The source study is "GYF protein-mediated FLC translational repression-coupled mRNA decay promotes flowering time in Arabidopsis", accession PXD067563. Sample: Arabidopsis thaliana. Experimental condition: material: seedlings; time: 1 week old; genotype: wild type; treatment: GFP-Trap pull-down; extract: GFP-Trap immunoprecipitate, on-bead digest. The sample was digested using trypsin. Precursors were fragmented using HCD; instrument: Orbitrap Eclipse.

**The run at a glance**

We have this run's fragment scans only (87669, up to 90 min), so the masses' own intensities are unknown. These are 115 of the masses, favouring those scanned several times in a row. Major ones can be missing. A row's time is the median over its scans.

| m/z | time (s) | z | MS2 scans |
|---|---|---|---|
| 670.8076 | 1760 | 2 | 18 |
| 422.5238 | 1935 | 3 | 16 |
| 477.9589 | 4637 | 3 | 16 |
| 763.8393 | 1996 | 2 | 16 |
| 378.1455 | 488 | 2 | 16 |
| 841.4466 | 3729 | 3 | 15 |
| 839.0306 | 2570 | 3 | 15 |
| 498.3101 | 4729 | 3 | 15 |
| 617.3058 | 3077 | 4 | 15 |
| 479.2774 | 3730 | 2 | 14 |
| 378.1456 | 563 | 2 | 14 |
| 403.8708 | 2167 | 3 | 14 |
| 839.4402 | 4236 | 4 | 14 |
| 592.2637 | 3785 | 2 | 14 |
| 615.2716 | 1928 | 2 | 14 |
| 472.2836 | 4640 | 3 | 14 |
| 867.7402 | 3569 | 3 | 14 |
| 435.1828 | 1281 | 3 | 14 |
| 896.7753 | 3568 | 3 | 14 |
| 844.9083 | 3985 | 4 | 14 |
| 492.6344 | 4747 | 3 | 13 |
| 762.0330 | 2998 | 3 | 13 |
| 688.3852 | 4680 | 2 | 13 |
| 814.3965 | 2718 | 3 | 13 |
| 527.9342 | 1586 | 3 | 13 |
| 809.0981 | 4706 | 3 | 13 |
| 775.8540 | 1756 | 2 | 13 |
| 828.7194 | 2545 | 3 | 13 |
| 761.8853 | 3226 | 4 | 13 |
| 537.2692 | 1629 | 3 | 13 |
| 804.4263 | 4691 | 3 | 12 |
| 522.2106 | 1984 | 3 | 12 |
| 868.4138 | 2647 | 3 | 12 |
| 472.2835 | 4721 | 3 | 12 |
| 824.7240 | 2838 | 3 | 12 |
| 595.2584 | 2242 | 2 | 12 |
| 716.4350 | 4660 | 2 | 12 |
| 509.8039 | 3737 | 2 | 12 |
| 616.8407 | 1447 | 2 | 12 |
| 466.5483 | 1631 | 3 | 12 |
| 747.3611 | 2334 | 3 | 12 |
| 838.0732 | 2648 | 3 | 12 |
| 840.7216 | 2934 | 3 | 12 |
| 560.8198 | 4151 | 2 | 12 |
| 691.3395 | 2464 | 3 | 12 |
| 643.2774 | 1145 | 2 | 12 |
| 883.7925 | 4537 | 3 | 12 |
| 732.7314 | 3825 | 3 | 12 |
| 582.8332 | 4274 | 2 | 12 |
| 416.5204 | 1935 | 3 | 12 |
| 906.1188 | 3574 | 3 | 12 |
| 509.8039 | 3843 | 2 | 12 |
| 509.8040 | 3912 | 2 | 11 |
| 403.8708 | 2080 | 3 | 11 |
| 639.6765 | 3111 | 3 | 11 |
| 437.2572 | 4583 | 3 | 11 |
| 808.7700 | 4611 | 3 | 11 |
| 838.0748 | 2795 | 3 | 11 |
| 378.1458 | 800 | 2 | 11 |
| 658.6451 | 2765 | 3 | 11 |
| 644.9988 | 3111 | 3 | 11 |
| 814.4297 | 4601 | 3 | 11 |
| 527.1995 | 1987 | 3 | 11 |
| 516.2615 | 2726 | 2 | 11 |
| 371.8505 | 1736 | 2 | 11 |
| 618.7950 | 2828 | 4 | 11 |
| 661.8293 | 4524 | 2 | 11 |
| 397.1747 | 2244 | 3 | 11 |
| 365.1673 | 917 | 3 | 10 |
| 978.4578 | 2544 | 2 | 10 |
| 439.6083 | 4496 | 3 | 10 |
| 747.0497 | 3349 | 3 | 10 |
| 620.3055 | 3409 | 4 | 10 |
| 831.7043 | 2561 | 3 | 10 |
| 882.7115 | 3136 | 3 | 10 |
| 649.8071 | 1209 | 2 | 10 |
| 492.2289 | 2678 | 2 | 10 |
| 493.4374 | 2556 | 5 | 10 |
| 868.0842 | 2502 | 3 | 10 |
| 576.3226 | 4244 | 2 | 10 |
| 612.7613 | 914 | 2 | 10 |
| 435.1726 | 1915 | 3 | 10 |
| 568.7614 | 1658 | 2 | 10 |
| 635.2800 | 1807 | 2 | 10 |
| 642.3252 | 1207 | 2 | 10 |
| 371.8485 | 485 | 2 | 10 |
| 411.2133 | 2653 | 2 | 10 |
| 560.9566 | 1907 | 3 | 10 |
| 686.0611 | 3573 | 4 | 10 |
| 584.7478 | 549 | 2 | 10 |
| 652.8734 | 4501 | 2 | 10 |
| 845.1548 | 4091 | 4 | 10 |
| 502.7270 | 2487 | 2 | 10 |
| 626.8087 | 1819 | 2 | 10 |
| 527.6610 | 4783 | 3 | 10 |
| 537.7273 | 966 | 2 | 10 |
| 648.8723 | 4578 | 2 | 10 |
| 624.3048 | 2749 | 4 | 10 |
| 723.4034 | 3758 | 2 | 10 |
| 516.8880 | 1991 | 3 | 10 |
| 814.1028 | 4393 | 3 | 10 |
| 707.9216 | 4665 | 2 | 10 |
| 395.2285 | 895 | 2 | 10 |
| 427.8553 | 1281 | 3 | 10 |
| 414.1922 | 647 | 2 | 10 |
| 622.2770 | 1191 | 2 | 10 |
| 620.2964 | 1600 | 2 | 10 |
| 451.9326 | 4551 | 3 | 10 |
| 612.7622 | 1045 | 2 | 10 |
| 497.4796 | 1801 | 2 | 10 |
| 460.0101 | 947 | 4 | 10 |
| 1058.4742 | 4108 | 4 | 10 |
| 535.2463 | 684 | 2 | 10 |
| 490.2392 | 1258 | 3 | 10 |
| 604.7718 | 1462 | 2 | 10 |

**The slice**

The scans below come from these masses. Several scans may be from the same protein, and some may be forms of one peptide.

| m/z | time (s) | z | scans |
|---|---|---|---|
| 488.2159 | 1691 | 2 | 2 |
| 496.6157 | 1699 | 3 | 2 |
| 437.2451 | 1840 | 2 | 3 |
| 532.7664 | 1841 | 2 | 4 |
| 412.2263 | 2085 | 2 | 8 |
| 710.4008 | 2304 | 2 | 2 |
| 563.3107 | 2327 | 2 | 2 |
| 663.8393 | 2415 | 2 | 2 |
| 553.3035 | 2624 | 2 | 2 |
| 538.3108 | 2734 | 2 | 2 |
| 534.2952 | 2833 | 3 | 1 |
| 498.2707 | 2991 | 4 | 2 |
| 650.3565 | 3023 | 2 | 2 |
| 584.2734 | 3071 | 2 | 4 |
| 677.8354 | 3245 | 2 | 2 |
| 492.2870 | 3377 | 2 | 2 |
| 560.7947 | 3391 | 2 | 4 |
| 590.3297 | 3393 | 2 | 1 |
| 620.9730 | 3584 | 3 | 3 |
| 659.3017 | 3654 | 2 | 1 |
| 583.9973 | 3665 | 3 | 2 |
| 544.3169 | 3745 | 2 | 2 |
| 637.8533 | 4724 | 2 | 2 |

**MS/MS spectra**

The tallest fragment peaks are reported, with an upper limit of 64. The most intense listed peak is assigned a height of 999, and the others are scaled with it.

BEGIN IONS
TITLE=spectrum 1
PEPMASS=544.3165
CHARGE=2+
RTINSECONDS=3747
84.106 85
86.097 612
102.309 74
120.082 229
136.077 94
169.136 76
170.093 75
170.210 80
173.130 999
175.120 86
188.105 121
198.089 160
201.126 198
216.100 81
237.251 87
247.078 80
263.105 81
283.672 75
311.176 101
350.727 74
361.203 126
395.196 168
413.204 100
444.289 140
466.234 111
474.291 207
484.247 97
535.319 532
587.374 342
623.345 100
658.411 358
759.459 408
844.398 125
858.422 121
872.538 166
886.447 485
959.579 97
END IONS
Assignments:
- 86.097: L/I immonium
- 173.130: int. SL-CO
- 175.120: y1
- 188.105: a2
- 198.089: b2-H2O
- 201.126: int. SL
- 216.100: b2
- 311.176: b3-H2O
- 361.203: y2
- 413.204: b4-NH3
- 474.291: y3
- 484.247: b5-NH3
- 535.319: parent-H2O 2+
- 587.374: y4
- 658.411: y5
- 759.459: y6
- 872.538: y7
- 959.579: y8
First choice: QSLTALIWR (confidence 99%)

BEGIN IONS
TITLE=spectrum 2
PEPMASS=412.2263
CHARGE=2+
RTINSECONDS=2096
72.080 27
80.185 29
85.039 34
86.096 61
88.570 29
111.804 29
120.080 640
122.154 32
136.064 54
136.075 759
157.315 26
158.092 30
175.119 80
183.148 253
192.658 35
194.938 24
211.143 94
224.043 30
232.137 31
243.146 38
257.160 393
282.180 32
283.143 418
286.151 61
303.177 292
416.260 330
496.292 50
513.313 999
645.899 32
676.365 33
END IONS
Assignments:
- 86.096: L/I immonium
- 120.080: F immonium
- 136.075: Y immonium
- 158.092: y1-NH3
- 175.119: y1
- 183.148: int. PL-CO
- 211.143: int. PL
- 232.137: y2
- 257.160: y5 2+
- 282.180: int. PLA
- 283.143: a2
- 286.151: y3-NH3
- 303.177: y3
- 416.260: y4
- 496.292: y5-NH3
- 513.313: y5
- 676.365: y6
First choice: FYPLAGR (confidence 99%)

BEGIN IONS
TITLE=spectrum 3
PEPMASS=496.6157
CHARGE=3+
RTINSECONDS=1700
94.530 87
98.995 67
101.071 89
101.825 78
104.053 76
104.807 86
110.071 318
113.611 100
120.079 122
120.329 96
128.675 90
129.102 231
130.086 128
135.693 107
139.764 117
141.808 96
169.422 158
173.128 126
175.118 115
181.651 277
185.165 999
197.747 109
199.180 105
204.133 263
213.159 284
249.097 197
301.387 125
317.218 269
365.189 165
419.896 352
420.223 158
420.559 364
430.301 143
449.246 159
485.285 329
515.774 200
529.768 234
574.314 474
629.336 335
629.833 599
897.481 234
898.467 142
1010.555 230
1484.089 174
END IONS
Assignments:
- 101.071: Q immonium
- 110.071: H immonium
- 129.102: y1-H2O
- 130.086: y1-NH3
- 185.165: a2
- 204.133: y2
- 213.159: b2
- 317.218: y3
- 430.301: y4
- 449.246: y8 2+
- 529.768: b9 2+
- 574.314: y10 2+
- 629.336: y11-H2O 2+
- 629.833: y11-NH3 2+
- 897.481: y8
- 1010.555: y9
First choice: LVQHLSQDHLLGK (confidence 99%)

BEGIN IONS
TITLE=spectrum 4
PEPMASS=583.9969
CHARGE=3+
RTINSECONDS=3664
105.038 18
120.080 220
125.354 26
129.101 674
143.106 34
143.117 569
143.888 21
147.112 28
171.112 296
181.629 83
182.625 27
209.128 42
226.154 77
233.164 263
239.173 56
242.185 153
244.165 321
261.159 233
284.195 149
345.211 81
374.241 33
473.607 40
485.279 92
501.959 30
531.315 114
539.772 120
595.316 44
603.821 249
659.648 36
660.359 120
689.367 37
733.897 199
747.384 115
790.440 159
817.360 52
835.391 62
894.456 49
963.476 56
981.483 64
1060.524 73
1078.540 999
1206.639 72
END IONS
Assignments:
- 120.080: F immonium
- 129.101: y1-H2O
- 143.117: a2
- 147.112: y1
- 171.112: b2
- 226.154: y2-H2O
- 233.164: int. LF-CO
- 242.185: int. LK
- 244.165: y2
- 261.159: int. LF
- 284.195: b3
- 345.211: y3
- 374.241: int. LLF
- 531.315: y5
- 539.772: y10 2+
- 595.316: y11-NH3 2+
- 603.821: y11 2+
- 660.359: y6
- 733.897: y13 2+
- 747.384: y7
- 790.440: y14 2+
- 894.456: y8
- 963.476: y9-H2O
- 981.483: y9
- 1060.524: y10-H2O
- 1078.540: y10
- 1206.639: y11
First choice: GLLFLKPSFSESVTPK (confidence 99%)

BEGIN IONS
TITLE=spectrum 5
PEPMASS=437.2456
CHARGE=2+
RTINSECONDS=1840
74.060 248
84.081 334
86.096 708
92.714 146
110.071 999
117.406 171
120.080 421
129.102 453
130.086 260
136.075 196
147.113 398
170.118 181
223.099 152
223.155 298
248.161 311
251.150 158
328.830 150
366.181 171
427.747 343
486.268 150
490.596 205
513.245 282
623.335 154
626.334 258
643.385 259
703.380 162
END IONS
Assignments:
- 74.060: T immonium
- 84.081: K-NH3 immonium
- 86.096: L/I immonium
- 110.071: H immonium
- 120.080: F immonium
- 129.102: y1-H2O
- 130.086: y1-NH3
- 147.113: y1
- 223.155: a2
- 248.161: y2
- 251.150: b2
- 366.181: b3
- 513.245: b4
- 623.335: y5
- 626.334: b5
First choice: HIDFLTK (confidence 99%)

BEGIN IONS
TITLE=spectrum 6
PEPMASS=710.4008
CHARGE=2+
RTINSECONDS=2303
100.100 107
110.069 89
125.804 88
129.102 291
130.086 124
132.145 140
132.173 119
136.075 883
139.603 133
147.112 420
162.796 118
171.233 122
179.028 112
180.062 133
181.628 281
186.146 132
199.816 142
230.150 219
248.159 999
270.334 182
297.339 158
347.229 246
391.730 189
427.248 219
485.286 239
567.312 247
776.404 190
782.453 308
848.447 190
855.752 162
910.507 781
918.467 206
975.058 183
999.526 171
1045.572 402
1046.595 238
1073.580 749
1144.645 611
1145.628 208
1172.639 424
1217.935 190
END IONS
Assignments:
- 129.102: y1-H2O
- 130.086: y1-NH3
- 136.075: Y immonium
- 147.112: y1
- 230.150: y2-H2O
- 248.159: y2
- 347.229: y3
- 391.730: b8 2+
- 427.248: b9 2+
- 567.312: y5
- 782.453: b8
- 910.507: b10
- 1045.572: a11
- 1073.580: b11
- 1144.645: a12
- 1172.639: b12
First choice: RVALVGDAAGYVTK (confidence 90%)

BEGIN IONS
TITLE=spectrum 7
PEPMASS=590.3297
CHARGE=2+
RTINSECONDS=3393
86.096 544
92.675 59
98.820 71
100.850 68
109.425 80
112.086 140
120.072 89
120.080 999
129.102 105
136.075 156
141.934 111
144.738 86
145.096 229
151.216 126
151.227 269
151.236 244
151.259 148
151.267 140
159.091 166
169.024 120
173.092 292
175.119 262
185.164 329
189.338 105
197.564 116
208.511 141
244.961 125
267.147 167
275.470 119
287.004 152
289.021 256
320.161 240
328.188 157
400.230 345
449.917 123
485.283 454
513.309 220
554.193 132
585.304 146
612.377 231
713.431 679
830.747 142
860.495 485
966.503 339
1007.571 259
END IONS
Assignments:
- 86.096: L/I immonium
- 112.086: R-NH3 immonium
- 120.080: F immonium
- 145.096: a2
- 173.092: b2
- 175.119: y1
- 320.161: b3
- 400.230: y3
- 513.309: y4
- 612.377: y5
- 713.431: y6
- 860.495: y7
- 1007.571: y8
First choice: TAFFTVIPQR (confidence 99%)

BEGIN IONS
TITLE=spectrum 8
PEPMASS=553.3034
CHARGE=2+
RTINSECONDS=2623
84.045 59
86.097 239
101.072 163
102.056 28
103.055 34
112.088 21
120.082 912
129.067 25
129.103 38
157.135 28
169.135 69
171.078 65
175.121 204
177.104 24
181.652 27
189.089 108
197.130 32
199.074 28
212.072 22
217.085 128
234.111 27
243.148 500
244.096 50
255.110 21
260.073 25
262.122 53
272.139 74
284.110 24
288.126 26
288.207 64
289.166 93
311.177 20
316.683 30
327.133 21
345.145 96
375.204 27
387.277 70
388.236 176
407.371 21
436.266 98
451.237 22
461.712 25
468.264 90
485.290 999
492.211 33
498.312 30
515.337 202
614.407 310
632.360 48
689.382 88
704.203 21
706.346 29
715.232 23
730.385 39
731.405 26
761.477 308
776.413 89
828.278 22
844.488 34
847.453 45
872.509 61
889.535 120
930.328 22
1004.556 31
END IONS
Assignments:
- 84.045: Q-NH3 immonium
- 86.097: L/I immonium
- 101.072: Q immonium
- 112.088: R-NH3 immonium
- 120.082: F immonium
- 175.121: y1
- 189.089: a2
- 199.074: b2-H2O
- 217.085: b2
- 244.096: int. DQ
- 288.207: y2
- 327.133: b3-H2O
- 345.145: b3
- 375.204: int. QFV
- 387.277: y3
- 492.211: b4
- 498.312: y4-NH3
- 515.337: y4
- 614.407: y5
- 761.477: y6
- 872.509: y7-NH3
- 889.535: y7
- 1004.556: y8
First choice: TDQFVQVLR (confidence 99%)

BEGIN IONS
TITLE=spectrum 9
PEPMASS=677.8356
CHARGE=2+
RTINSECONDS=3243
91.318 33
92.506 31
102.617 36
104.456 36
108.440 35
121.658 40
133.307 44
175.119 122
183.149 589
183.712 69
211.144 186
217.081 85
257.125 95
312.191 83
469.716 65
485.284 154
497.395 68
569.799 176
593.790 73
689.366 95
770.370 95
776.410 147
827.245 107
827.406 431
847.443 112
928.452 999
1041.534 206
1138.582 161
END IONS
Assignments:
- 175.119: y1
- 183.149: int. PI-CO
- 211.144: int. PI
- 217.081: b2
- 312.191: int. PIT
- 569.799: y10 2+
- 770.370: y6
- 827.406: y7
- 928.452: y8
- 1041.534: y9
- 1138.582: y10
First choice: TDPITGETFAFR (confidence 99%)

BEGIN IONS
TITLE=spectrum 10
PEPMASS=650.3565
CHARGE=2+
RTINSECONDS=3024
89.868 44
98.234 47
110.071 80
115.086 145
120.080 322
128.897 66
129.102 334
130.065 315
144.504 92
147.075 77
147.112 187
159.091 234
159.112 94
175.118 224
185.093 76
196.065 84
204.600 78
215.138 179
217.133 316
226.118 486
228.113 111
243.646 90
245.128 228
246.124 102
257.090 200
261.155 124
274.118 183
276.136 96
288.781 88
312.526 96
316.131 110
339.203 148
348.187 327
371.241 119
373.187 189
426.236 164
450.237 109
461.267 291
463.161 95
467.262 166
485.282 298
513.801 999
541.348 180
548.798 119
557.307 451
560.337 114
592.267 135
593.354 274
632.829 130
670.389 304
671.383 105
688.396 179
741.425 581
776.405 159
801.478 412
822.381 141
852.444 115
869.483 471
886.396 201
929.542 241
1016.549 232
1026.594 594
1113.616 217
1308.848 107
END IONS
Assignments:
- 129.102: y1-H2O
- 147.112: y1
- 159.091: W immonium
- 246.124: a2
- 261.155: y2
- 274.118: b2
- 339.203: int. PQL
- 348.187: y3
- 461.267: y4
- 467.262: int. PQLQ
- 513.801: y9 2+
- 548.798: y10-NH3 2+
- 557.307: y10 2+
- 560.337: y5
- 670.389: y6-H2O
- 688.396: y6
- 801.478: y7
- 929.542: y8
- 1026.594: y9
- 1113.616: y10
First choice: WSPQLQVLSNK (confidence 99%)

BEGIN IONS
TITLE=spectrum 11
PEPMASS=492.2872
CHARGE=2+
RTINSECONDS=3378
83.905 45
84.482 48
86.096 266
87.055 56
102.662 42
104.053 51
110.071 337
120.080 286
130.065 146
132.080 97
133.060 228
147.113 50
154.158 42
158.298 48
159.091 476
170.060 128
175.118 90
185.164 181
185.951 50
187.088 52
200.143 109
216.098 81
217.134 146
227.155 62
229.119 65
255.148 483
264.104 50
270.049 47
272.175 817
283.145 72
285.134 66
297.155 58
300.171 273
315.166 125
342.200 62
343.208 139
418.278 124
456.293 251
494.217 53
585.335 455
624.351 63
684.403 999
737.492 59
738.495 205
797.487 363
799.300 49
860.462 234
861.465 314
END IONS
Assignments:
- 86.096: L/I immonium
- 159.091: W immonium
- 175.118: y1
- 229.119: int. VE
- 255.148: y2-NH3
- 272.175: y2
- 300.171: b2
- 342.200: int. LVE
- 343.208: y3
- 456.293: y4
- 585.335: y5
- 684.403: y6
- 797.487: y7
First choice: WLVELAPR (confidence 99%)

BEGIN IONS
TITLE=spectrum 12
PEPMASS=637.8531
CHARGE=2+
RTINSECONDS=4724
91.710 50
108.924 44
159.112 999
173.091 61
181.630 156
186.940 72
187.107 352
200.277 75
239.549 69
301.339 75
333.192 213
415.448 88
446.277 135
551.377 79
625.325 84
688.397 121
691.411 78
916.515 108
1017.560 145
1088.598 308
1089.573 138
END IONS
Assignments:
- 159.112: a2
- 173.091: int. AT
- 187.107: b2
- 333.192: y2
- 446.277: y3
- 688.397: y5
- 916.515: y7
- 1017.560: y8
- 1088.598: y9
First choice: SVATDLLEIWK (confidence 99%)

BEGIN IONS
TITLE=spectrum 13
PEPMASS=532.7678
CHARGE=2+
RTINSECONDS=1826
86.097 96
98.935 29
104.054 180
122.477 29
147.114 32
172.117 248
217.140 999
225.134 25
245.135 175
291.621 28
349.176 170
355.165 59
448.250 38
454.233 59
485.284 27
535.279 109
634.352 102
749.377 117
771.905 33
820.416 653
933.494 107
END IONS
Assignments:
- 86.097: L/I immonium
- 104.054: M immonium
- 147.114: y1
- 217.140: a2
- 245.135: b2
- 349.176: y3
- 448.250: y4
- 535.279: y5
- 634.352: y6
- 749.377: y7
- 820.416: y8
- 933.494: y9
First choice: MIADVSVSDK (confidence 99%)

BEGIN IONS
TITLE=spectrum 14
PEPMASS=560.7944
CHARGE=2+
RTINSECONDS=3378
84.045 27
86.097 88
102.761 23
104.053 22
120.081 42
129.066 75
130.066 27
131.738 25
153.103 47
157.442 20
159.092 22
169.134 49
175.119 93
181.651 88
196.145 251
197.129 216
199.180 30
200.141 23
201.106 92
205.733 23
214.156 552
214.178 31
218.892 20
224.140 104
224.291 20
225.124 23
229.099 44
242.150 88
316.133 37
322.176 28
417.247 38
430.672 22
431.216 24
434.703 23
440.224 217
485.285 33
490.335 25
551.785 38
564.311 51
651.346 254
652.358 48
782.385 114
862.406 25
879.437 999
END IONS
Assignments:
- 84.045: E-H2O immonium
- 86.097: L/I immonium
- 104.053: M immonium
- 120.081: F immonium
- 175.119: y1
- 201.106: int. PM-CO
- 214.156: a2
- 224.140: b2-H2O
- 225.124: b2-NH3
- 229.099: int. PM
- 242.150: b2
- 316.133: int. PMS
- 322.176: b3-NH3
- 417.247: y3
- 431.216: y7-H2O 2+
- 440.224: y7 2+
- 551.785: parent-H2O 2+
- 564.311: y4
- 651.346: y5
- 782.385: y6
- 862.406: y7-NH3
- 879.437: y7
First choice: QIPMSFLER (confidence 99%)

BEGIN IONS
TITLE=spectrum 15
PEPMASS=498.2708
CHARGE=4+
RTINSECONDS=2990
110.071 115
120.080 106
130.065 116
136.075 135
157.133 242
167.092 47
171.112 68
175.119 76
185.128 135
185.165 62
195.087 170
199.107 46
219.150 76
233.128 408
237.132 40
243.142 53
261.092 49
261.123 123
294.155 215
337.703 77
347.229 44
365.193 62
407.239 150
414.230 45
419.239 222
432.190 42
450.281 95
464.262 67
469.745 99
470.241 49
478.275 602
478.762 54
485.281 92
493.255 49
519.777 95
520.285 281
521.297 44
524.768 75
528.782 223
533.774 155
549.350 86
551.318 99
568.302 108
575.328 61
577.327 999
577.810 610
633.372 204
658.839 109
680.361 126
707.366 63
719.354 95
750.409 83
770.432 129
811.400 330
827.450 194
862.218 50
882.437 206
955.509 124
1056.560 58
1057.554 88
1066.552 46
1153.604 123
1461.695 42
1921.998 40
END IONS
Assignments:
- 110.071: H immonium
- 120.080: F immonium
- 136.075: Y immonium
- 157.133: int. LA-CO
- 167.092: a2
- 171.112: int. AV
- 175.119: y1
- 185.128: int. LA
- 195.087: b2
- 199.107: int. PT
- 233.128: int. PY-CO
- 237.132: int. HV
- 261.123: int. PY
- 294.155: b3
- 337.703: b7 2+
- 407.239: b4
- 414.230: y7 2+
- 419.239: y3
- 450.281: a5
- 469.745: y8-NH3 2+
- 478.275: b5
- 519.777: y9-H2O 2+
- 520.285: y4
- 528.782: y9 2+
- 568.302: y10-H2O 2+
- 633.372: y5
- 658.839: y11 2+
- 707.366: y12 2+
- 770.432: y6
- 827.450: y7
- 955.509: y8
- 1056.560: y9
- 1153.604: y10
First choice: GHVLAVPYPTQGHITPFR (confidence 99%)

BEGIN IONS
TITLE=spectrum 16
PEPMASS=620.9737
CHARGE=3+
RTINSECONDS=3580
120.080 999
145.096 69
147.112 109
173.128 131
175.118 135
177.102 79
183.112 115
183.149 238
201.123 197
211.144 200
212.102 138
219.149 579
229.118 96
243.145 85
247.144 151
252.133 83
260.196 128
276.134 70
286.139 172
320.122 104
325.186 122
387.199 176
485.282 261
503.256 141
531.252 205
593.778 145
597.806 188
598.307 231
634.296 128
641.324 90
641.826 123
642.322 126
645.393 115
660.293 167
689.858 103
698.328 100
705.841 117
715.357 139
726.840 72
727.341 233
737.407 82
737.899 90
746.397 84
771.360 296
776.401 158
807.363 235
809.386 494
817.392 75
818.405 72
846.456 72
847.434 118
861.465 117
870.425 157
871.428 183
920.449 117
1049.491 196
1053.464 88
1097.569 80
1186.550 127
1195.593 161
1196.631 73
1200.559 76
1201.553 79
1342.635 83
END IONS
Assignments:
- 120.080: F immonium
- 175.118: y1
- 201.123: a2
- 229.118: b2
- 252.133: y5 2+
- 286.139: b3
- 320.122: int. DGF
- 325.186: int. PNI
- 503.256: y5
- 597.806: y11 2+
- 598.307: y11 2+ M+1
- 634.296: y6
- 641.324: y12 2+
- 641.826: y12 2+ M+1
- 642.322: y12 2+ M+2
- 705.841: y13-H2O 2+
- 771.360: y7
- 870.425: y8
- 1097.569: y10
First choice: LDGFFSPNIVHMGSSPR (confidence 99%)
Probable co-eluting peptide: FVFQGVHEIFEGSPDR, charge 3, m/z 621.97; its peaks: b2 247.144, y3 387.199, y5 531.252, y6 660.293, y7 807.363, y8 920.449, y9 1049.491, y10 1186.550, y12 1342.635

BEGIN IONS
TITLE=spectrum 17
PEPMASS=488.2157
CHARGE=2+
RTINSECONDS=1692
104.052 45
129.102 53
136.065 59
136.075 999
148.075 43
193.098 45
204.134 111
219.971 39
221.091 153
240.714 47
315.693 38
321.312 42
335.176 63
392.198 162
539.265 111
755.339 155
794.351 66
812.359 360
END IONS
Assignments:
- 104.052: M immonium
- 129.102: y1-H2O
- 136.075: Y immonium
- 193.098: a2
- 204.134: y2
- 221.091: b2
- 335.176: y3
- 392.198: y4
- 539.265: y5
- 755.339: y7
- 794.351: y8-H2O
- 812.359: y8
First choice: YGSEFGMGK (confidence 99%)

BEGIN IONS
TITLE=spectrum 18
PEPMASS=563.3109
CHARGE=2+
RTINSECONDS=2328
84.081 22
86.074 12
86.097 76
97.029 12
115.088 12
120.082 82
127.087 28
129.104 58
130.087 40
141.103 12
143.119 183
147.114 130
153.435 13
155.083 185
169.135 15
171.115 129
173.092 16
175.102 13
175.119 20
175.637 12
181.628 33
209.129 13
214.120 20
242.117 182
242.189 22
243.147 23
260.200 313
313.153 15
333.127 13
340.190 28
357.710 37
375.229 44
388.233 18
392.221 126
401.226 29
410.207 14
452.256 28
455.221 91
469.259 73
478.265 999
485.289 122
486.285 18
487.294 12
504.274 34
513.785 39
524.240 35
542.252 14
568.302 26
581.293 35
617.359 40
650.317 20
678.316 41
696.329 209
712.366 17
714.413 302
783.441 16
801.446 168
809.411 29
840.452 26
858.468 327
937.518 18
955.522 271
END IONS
Assignments:
- 84.081: K-NH3 immonium
- 86.097: L/I immonium
- 127.087: int. PG-CO
- 129.104: y1-H2O
- 130.087: y1-NH3
- 143.119: a2
- 147.114: y1
- 155.083: int. PG
- 171.115: b2
- 242.117: int. PGS
- 242.189: y2-H2O
- 260.200: y2
- 313.153: int. APGS
- 340.190: int. PLE
- 357.710: y6 2+
- 375.229: y3
- 392.221: y7-H2O 2+
- 401.226: y7 2+
- 452.256: int. PGSPL
- 455.221: int. PLED
- 469.259: y9-H2O 2+
- 478.265: y9 2+
- 504.274: y4
- 513.785: y10 2+
- 568.302: int. PLEDI
- 617.359: y5
- 714.413: y6
- 783.441: y7-H2O
- 801.446: y7
- 840.452: y8-H2O
- 858.468: y8
- 937.518: y9-H2O
- 955.522: y9
First choice: VAPGSPLEDIK (confidence 99%)

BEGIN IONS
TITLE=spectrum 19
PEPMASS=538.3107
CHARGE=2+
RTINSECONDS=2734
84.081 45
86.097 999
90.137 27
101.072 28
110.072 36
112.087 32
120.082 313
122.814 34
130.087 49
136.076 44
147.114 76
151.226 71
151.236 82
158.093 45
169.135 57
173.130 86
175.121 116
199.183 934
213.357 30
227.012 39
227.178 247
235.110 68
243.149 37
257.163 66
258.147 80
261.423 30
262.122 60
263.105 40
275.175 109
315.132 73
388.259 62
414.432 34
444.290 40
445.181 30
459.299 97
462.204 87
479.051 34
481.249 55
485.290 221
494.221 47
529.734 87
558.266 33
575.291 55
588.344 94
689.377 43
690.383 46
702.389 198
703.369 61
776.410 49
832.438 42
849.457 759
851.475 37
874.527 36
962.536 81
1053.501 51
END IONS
Assignments:
- 84.081: K-NH3 immonium
- 86.097: L/I immonium
- 101.072: Q immonium
- 120.082: F immonium
- 130.087: y1-NH3
- 147.114: y1
- 199.183: a2
- 227.178: b2
- 257.163: y2-H2O
- 258.147: y2-NH3
- 262.122: int. FN
- 275.175: y2
- 315.132: int. NEA
- 388.259: y3
- 459.299: y4
- 462.204: int. FNEA
- 588.344: y5
- 702.389: y6
- 832.438: y7-NH3
- 849.457: y7
- 962.536: y8
First choice: LIFNEALQK (confidence 99%)

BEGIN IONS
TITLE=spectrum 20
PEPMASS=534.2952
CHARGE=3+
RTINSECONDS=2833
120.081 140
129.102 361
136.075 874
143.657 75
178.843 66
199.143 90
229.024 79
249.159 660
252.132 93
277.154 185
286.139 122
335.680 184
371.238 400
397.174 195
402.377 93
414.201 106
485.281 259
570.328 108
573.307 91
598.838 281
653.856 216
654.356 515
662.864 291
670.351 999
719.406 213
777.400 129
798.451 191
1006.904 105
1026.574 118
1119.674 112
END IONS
Assignments:
- 136.075: Y immonium
- 249.159: a2
- 277.154: b2
- 286.139: int. GLD
- 335.680: y6 2+
- 371.238: y3
- 414.201: int. QGLD
- 570.328: y10 2+
- 573.307: y5
- 598.838: y11 2+
- 653.856: y12-H2O 2+
- 654.356: y12-NH3 2+
- 662.864: y12 2+
- 670.351: y6
- 719.406: y13 2+
- 798.451: y7
- 1026.574: y9
First choice: YLQGLDIKPSDVPR (confidence 99%)

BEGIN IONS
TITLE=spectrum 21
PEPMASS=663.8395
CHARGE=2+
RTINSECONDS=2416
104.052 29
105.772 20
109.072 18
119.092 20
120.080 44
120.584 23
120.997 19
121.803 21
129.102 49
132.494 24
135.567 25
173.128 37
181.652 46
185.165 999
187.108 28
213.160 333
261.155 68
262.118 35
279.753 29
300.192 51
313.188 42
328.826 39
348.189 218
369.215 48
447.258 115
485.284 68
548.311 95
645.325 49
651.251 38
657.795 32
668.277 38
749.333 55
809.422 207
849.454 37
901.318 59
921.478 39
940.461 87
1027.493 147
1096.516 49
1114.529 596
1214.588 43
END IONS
Assignments:
- 104.052: M immonium
- 120.080: F immonium
- 129.102: y1-H2O
- 185.165: a2
- 187.108: int. VS
- 213.160: b2
- 261.155: y2
- 262.118: int. FN
- 300.192: b3
- 348.189: y3
- 369.215: b4-H2O
- 447.258: y4
- 548.311: y5
- 645.325: y6-NH3
- 809.422: y7
- 940.461: y8
- 1027.493: y9
- 1096.516: y10-H2O
- 1114.529: y10
First choice: IVSSMFNTVSNK (confidence 99%)

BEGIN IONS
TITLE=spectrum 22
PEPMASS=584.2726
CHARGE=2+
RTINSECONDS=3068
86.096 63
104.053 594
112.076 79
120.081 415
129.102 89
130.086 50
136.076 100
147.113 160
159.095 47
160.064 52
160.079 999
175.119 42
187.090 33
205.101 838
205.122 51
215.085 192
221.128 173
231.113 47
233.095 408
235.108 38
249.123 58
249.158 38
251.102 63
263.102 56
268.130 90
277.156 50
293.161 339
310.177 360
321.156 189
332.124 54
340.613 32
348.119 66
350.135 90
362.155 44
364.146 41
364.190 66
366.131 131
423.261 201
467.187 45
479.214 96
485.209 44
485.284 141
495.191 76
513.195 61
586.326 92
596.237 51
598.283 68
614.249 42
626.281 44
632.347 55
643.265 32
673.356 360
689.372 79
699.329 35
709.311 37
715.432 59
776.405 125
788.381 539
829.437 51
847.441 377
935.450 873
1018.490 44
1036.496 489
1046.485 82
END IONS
Assignments:
- 86.096: L/I immonium
- 104.053: M immonium
- 120.081: F immonium
- 129.102: y1-H2O
- 130.086: y1-NH3
- 136.076: Y immonium
- 147.113: y1
- 205.101: a2
- 215.085: b2-H2O
- 221.128: int. TF-CO
- 231.113: int. TF-H2O
- 233.095: b2
- 235.108: int. FD-CO
- 249.123: int. TF
- 249.158: int. YL-CO
- 251.102: int. SY
- 263.102: int. FD
- 277.156: int. YL
- 310.177: y2
- 332.124: int. FDS-H2O
- 348.119: int. DSY-H2O
- 350.135: int. FDS
- 362.155: b3-H2O
- 366.131: int. DSY
- 423.261: y3
- 479.214: int. DSYL
- 495.191: b4
- 513.195: int. FDSY
- 586.326: y4
- 673.356: y5
- 788.381: y6
- 935.450: y7
- 1018.490: y8-H2O
- 1036.496: y8
First choice: MTFDSYLYK (confidence 99%)

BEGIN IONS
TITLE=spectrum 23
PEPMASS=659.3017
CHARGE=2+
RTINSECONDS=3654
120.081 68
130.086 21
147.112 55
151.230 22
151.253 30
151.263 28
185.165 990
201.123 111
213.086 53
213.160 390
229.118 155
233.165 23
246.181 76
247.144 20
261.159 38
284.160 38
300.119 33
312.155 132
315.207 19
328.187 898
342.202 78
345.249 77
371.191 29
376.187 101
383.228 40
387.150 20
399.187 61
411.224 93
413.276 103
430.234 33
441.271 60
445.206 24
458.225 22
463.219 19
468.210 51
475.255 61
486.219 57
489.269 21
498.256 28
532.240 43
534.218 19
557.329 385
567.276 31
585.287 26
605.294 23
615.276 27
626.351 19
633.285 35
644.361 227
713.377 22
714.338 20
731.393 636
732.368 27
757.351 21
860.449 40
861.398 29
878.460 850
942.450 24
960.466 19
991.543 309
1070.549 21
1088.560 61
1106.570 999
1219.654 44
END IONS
Assignments:
- 120.081: F immonium
- 130.086: y1-NH3
- 147.112: y1
- 261.159: y3
- 757.351: y7
First choice: MAMGAVFSDFGGK (confidence 50%)
Probable co-eluting peptide: VIDLFSSPDVVK, charge 2, m/z 659.87; its peaks: b2 213.160, y2 246.181, b3 328.187, y3 345.249, b4 441.271, y5 557.329, y6 644.361, y7 731.393, y8 878.460, y9 991.543, y10 1106.570, y11 1219.654

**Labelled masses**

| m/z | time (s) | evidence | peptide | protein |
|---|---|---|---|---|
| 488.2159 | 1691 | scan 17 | YGSEFGMGK | hypothetical protein (A0A7G2FD53) |
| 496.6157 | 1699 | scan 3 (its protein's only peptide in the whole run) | LVQHLSQDHLLGK | At3g26115 (rests on one peptide) |
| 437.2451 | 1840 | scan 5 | HIDFLTK | MTERF4 |
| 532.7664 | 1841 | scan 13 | MIADVSVSDK | UGD4 (or a close relative) |
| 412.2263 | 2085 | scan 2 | FYPLAGR | hypothetical protein (A0A7G2FD53) (or a close relative) |
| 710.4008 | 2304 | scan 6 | RVALVGDAAGYVTK | CHLP |
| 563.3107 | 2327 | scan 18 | VAPGSPLEDIK | CHLP |
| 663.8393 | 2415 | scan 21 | IVSSMFNTVSNK | UGD4 (or a close relative) |
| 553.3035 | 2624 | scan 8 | TDQFVQVLR | NMT2 |
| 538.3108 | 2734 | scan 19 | LIFNEALQK | PCS1 |
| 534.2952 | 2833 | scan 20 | YLQGLDIKPSDVPR | MTERF4 |
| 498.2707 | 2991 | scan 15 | GHVLAVPYPTQGHITPFR | UGT74F2 |
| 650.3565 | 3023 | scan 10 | WSPQLQVLSNK | UGT74F2 (or a close relative) |
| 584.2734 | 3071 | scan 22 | MTFDSYLYK | CHLP |
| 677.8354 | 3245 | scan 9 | TDPITGETFAFR | CCD4 |
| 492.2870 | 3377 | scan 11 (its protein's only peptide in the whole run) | WLVELAPR | At3g26560 (rests on one peptide) |
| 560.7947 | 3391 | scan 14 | QIPMSFLER | VAMP721 |
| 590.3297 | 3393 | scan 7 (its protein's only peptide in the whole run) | TAFFTVIPQR | tRNA (guanine(9)-N(1))-methyltransferase (A0A178UF69) (rests on one peptide) |
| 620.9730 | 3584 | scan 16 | LDGFFSPNIVHMGSSPR | hypothetical protein (A0A7G2FD53) |
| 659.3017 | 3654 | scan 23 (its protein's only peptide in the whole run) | MAMGAVFSDFGGK (only a guess) | APRF1, if the peptide is right (rests on one peptide) |
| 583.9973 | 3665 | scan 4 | GLLFLKPSFSESVTPK | hypothetical protein (A0A7G2FD53) |
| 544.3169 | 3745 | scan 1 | QSLTALIWR | hypothetical protein (A0A7G2FD53) |
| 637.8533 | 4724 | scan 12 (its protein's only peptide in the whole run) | SVATDLLEIWK | TFIIS (rests on one peptide) |

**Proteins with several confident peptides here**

- Scans 1, 2, 4, 16 and 17: 5 peptides of hypothetical protein (AT9943_LOCUS18608, A0A7G2FD53). These scans cover residues 81-87, 497-512, 721-729, 818-834 and 838-846 of its 1271 residues. 1 of the peptides could also come from a close relative.
- Scans 5 and 20: 2 peptides of Transcription termination factor MTERF4, chloroplastic (MTERF4, Q9ZT96). These scans cover residues 221-234 and 398-404 of its 541 residues.
- Scans 6, 18 and 22: 3 peptides of Geranylgeranyl diphosphate reductase, chloroplastic (CHLP, Q9CA67). These scans cover residues 327-340, 423-431 and 433-443 of its 467 residues.
- Scans 10 and 15: 2 peptides of UDP-glycosyltransferase 74F2 (UGT74F2, O22822). These scans cover residues 6-23 and 324-334 of its 449 residues. 1 of the peptides could also come from a close relative.
- Scans 13 and 21: 2 peptides of UDP-glucose 6-dehydrogenase 4 (UGD4, Q9FM01). These scans cover residues 112-121 and 314-325 of its 480 residues. Each could also come from a close relative.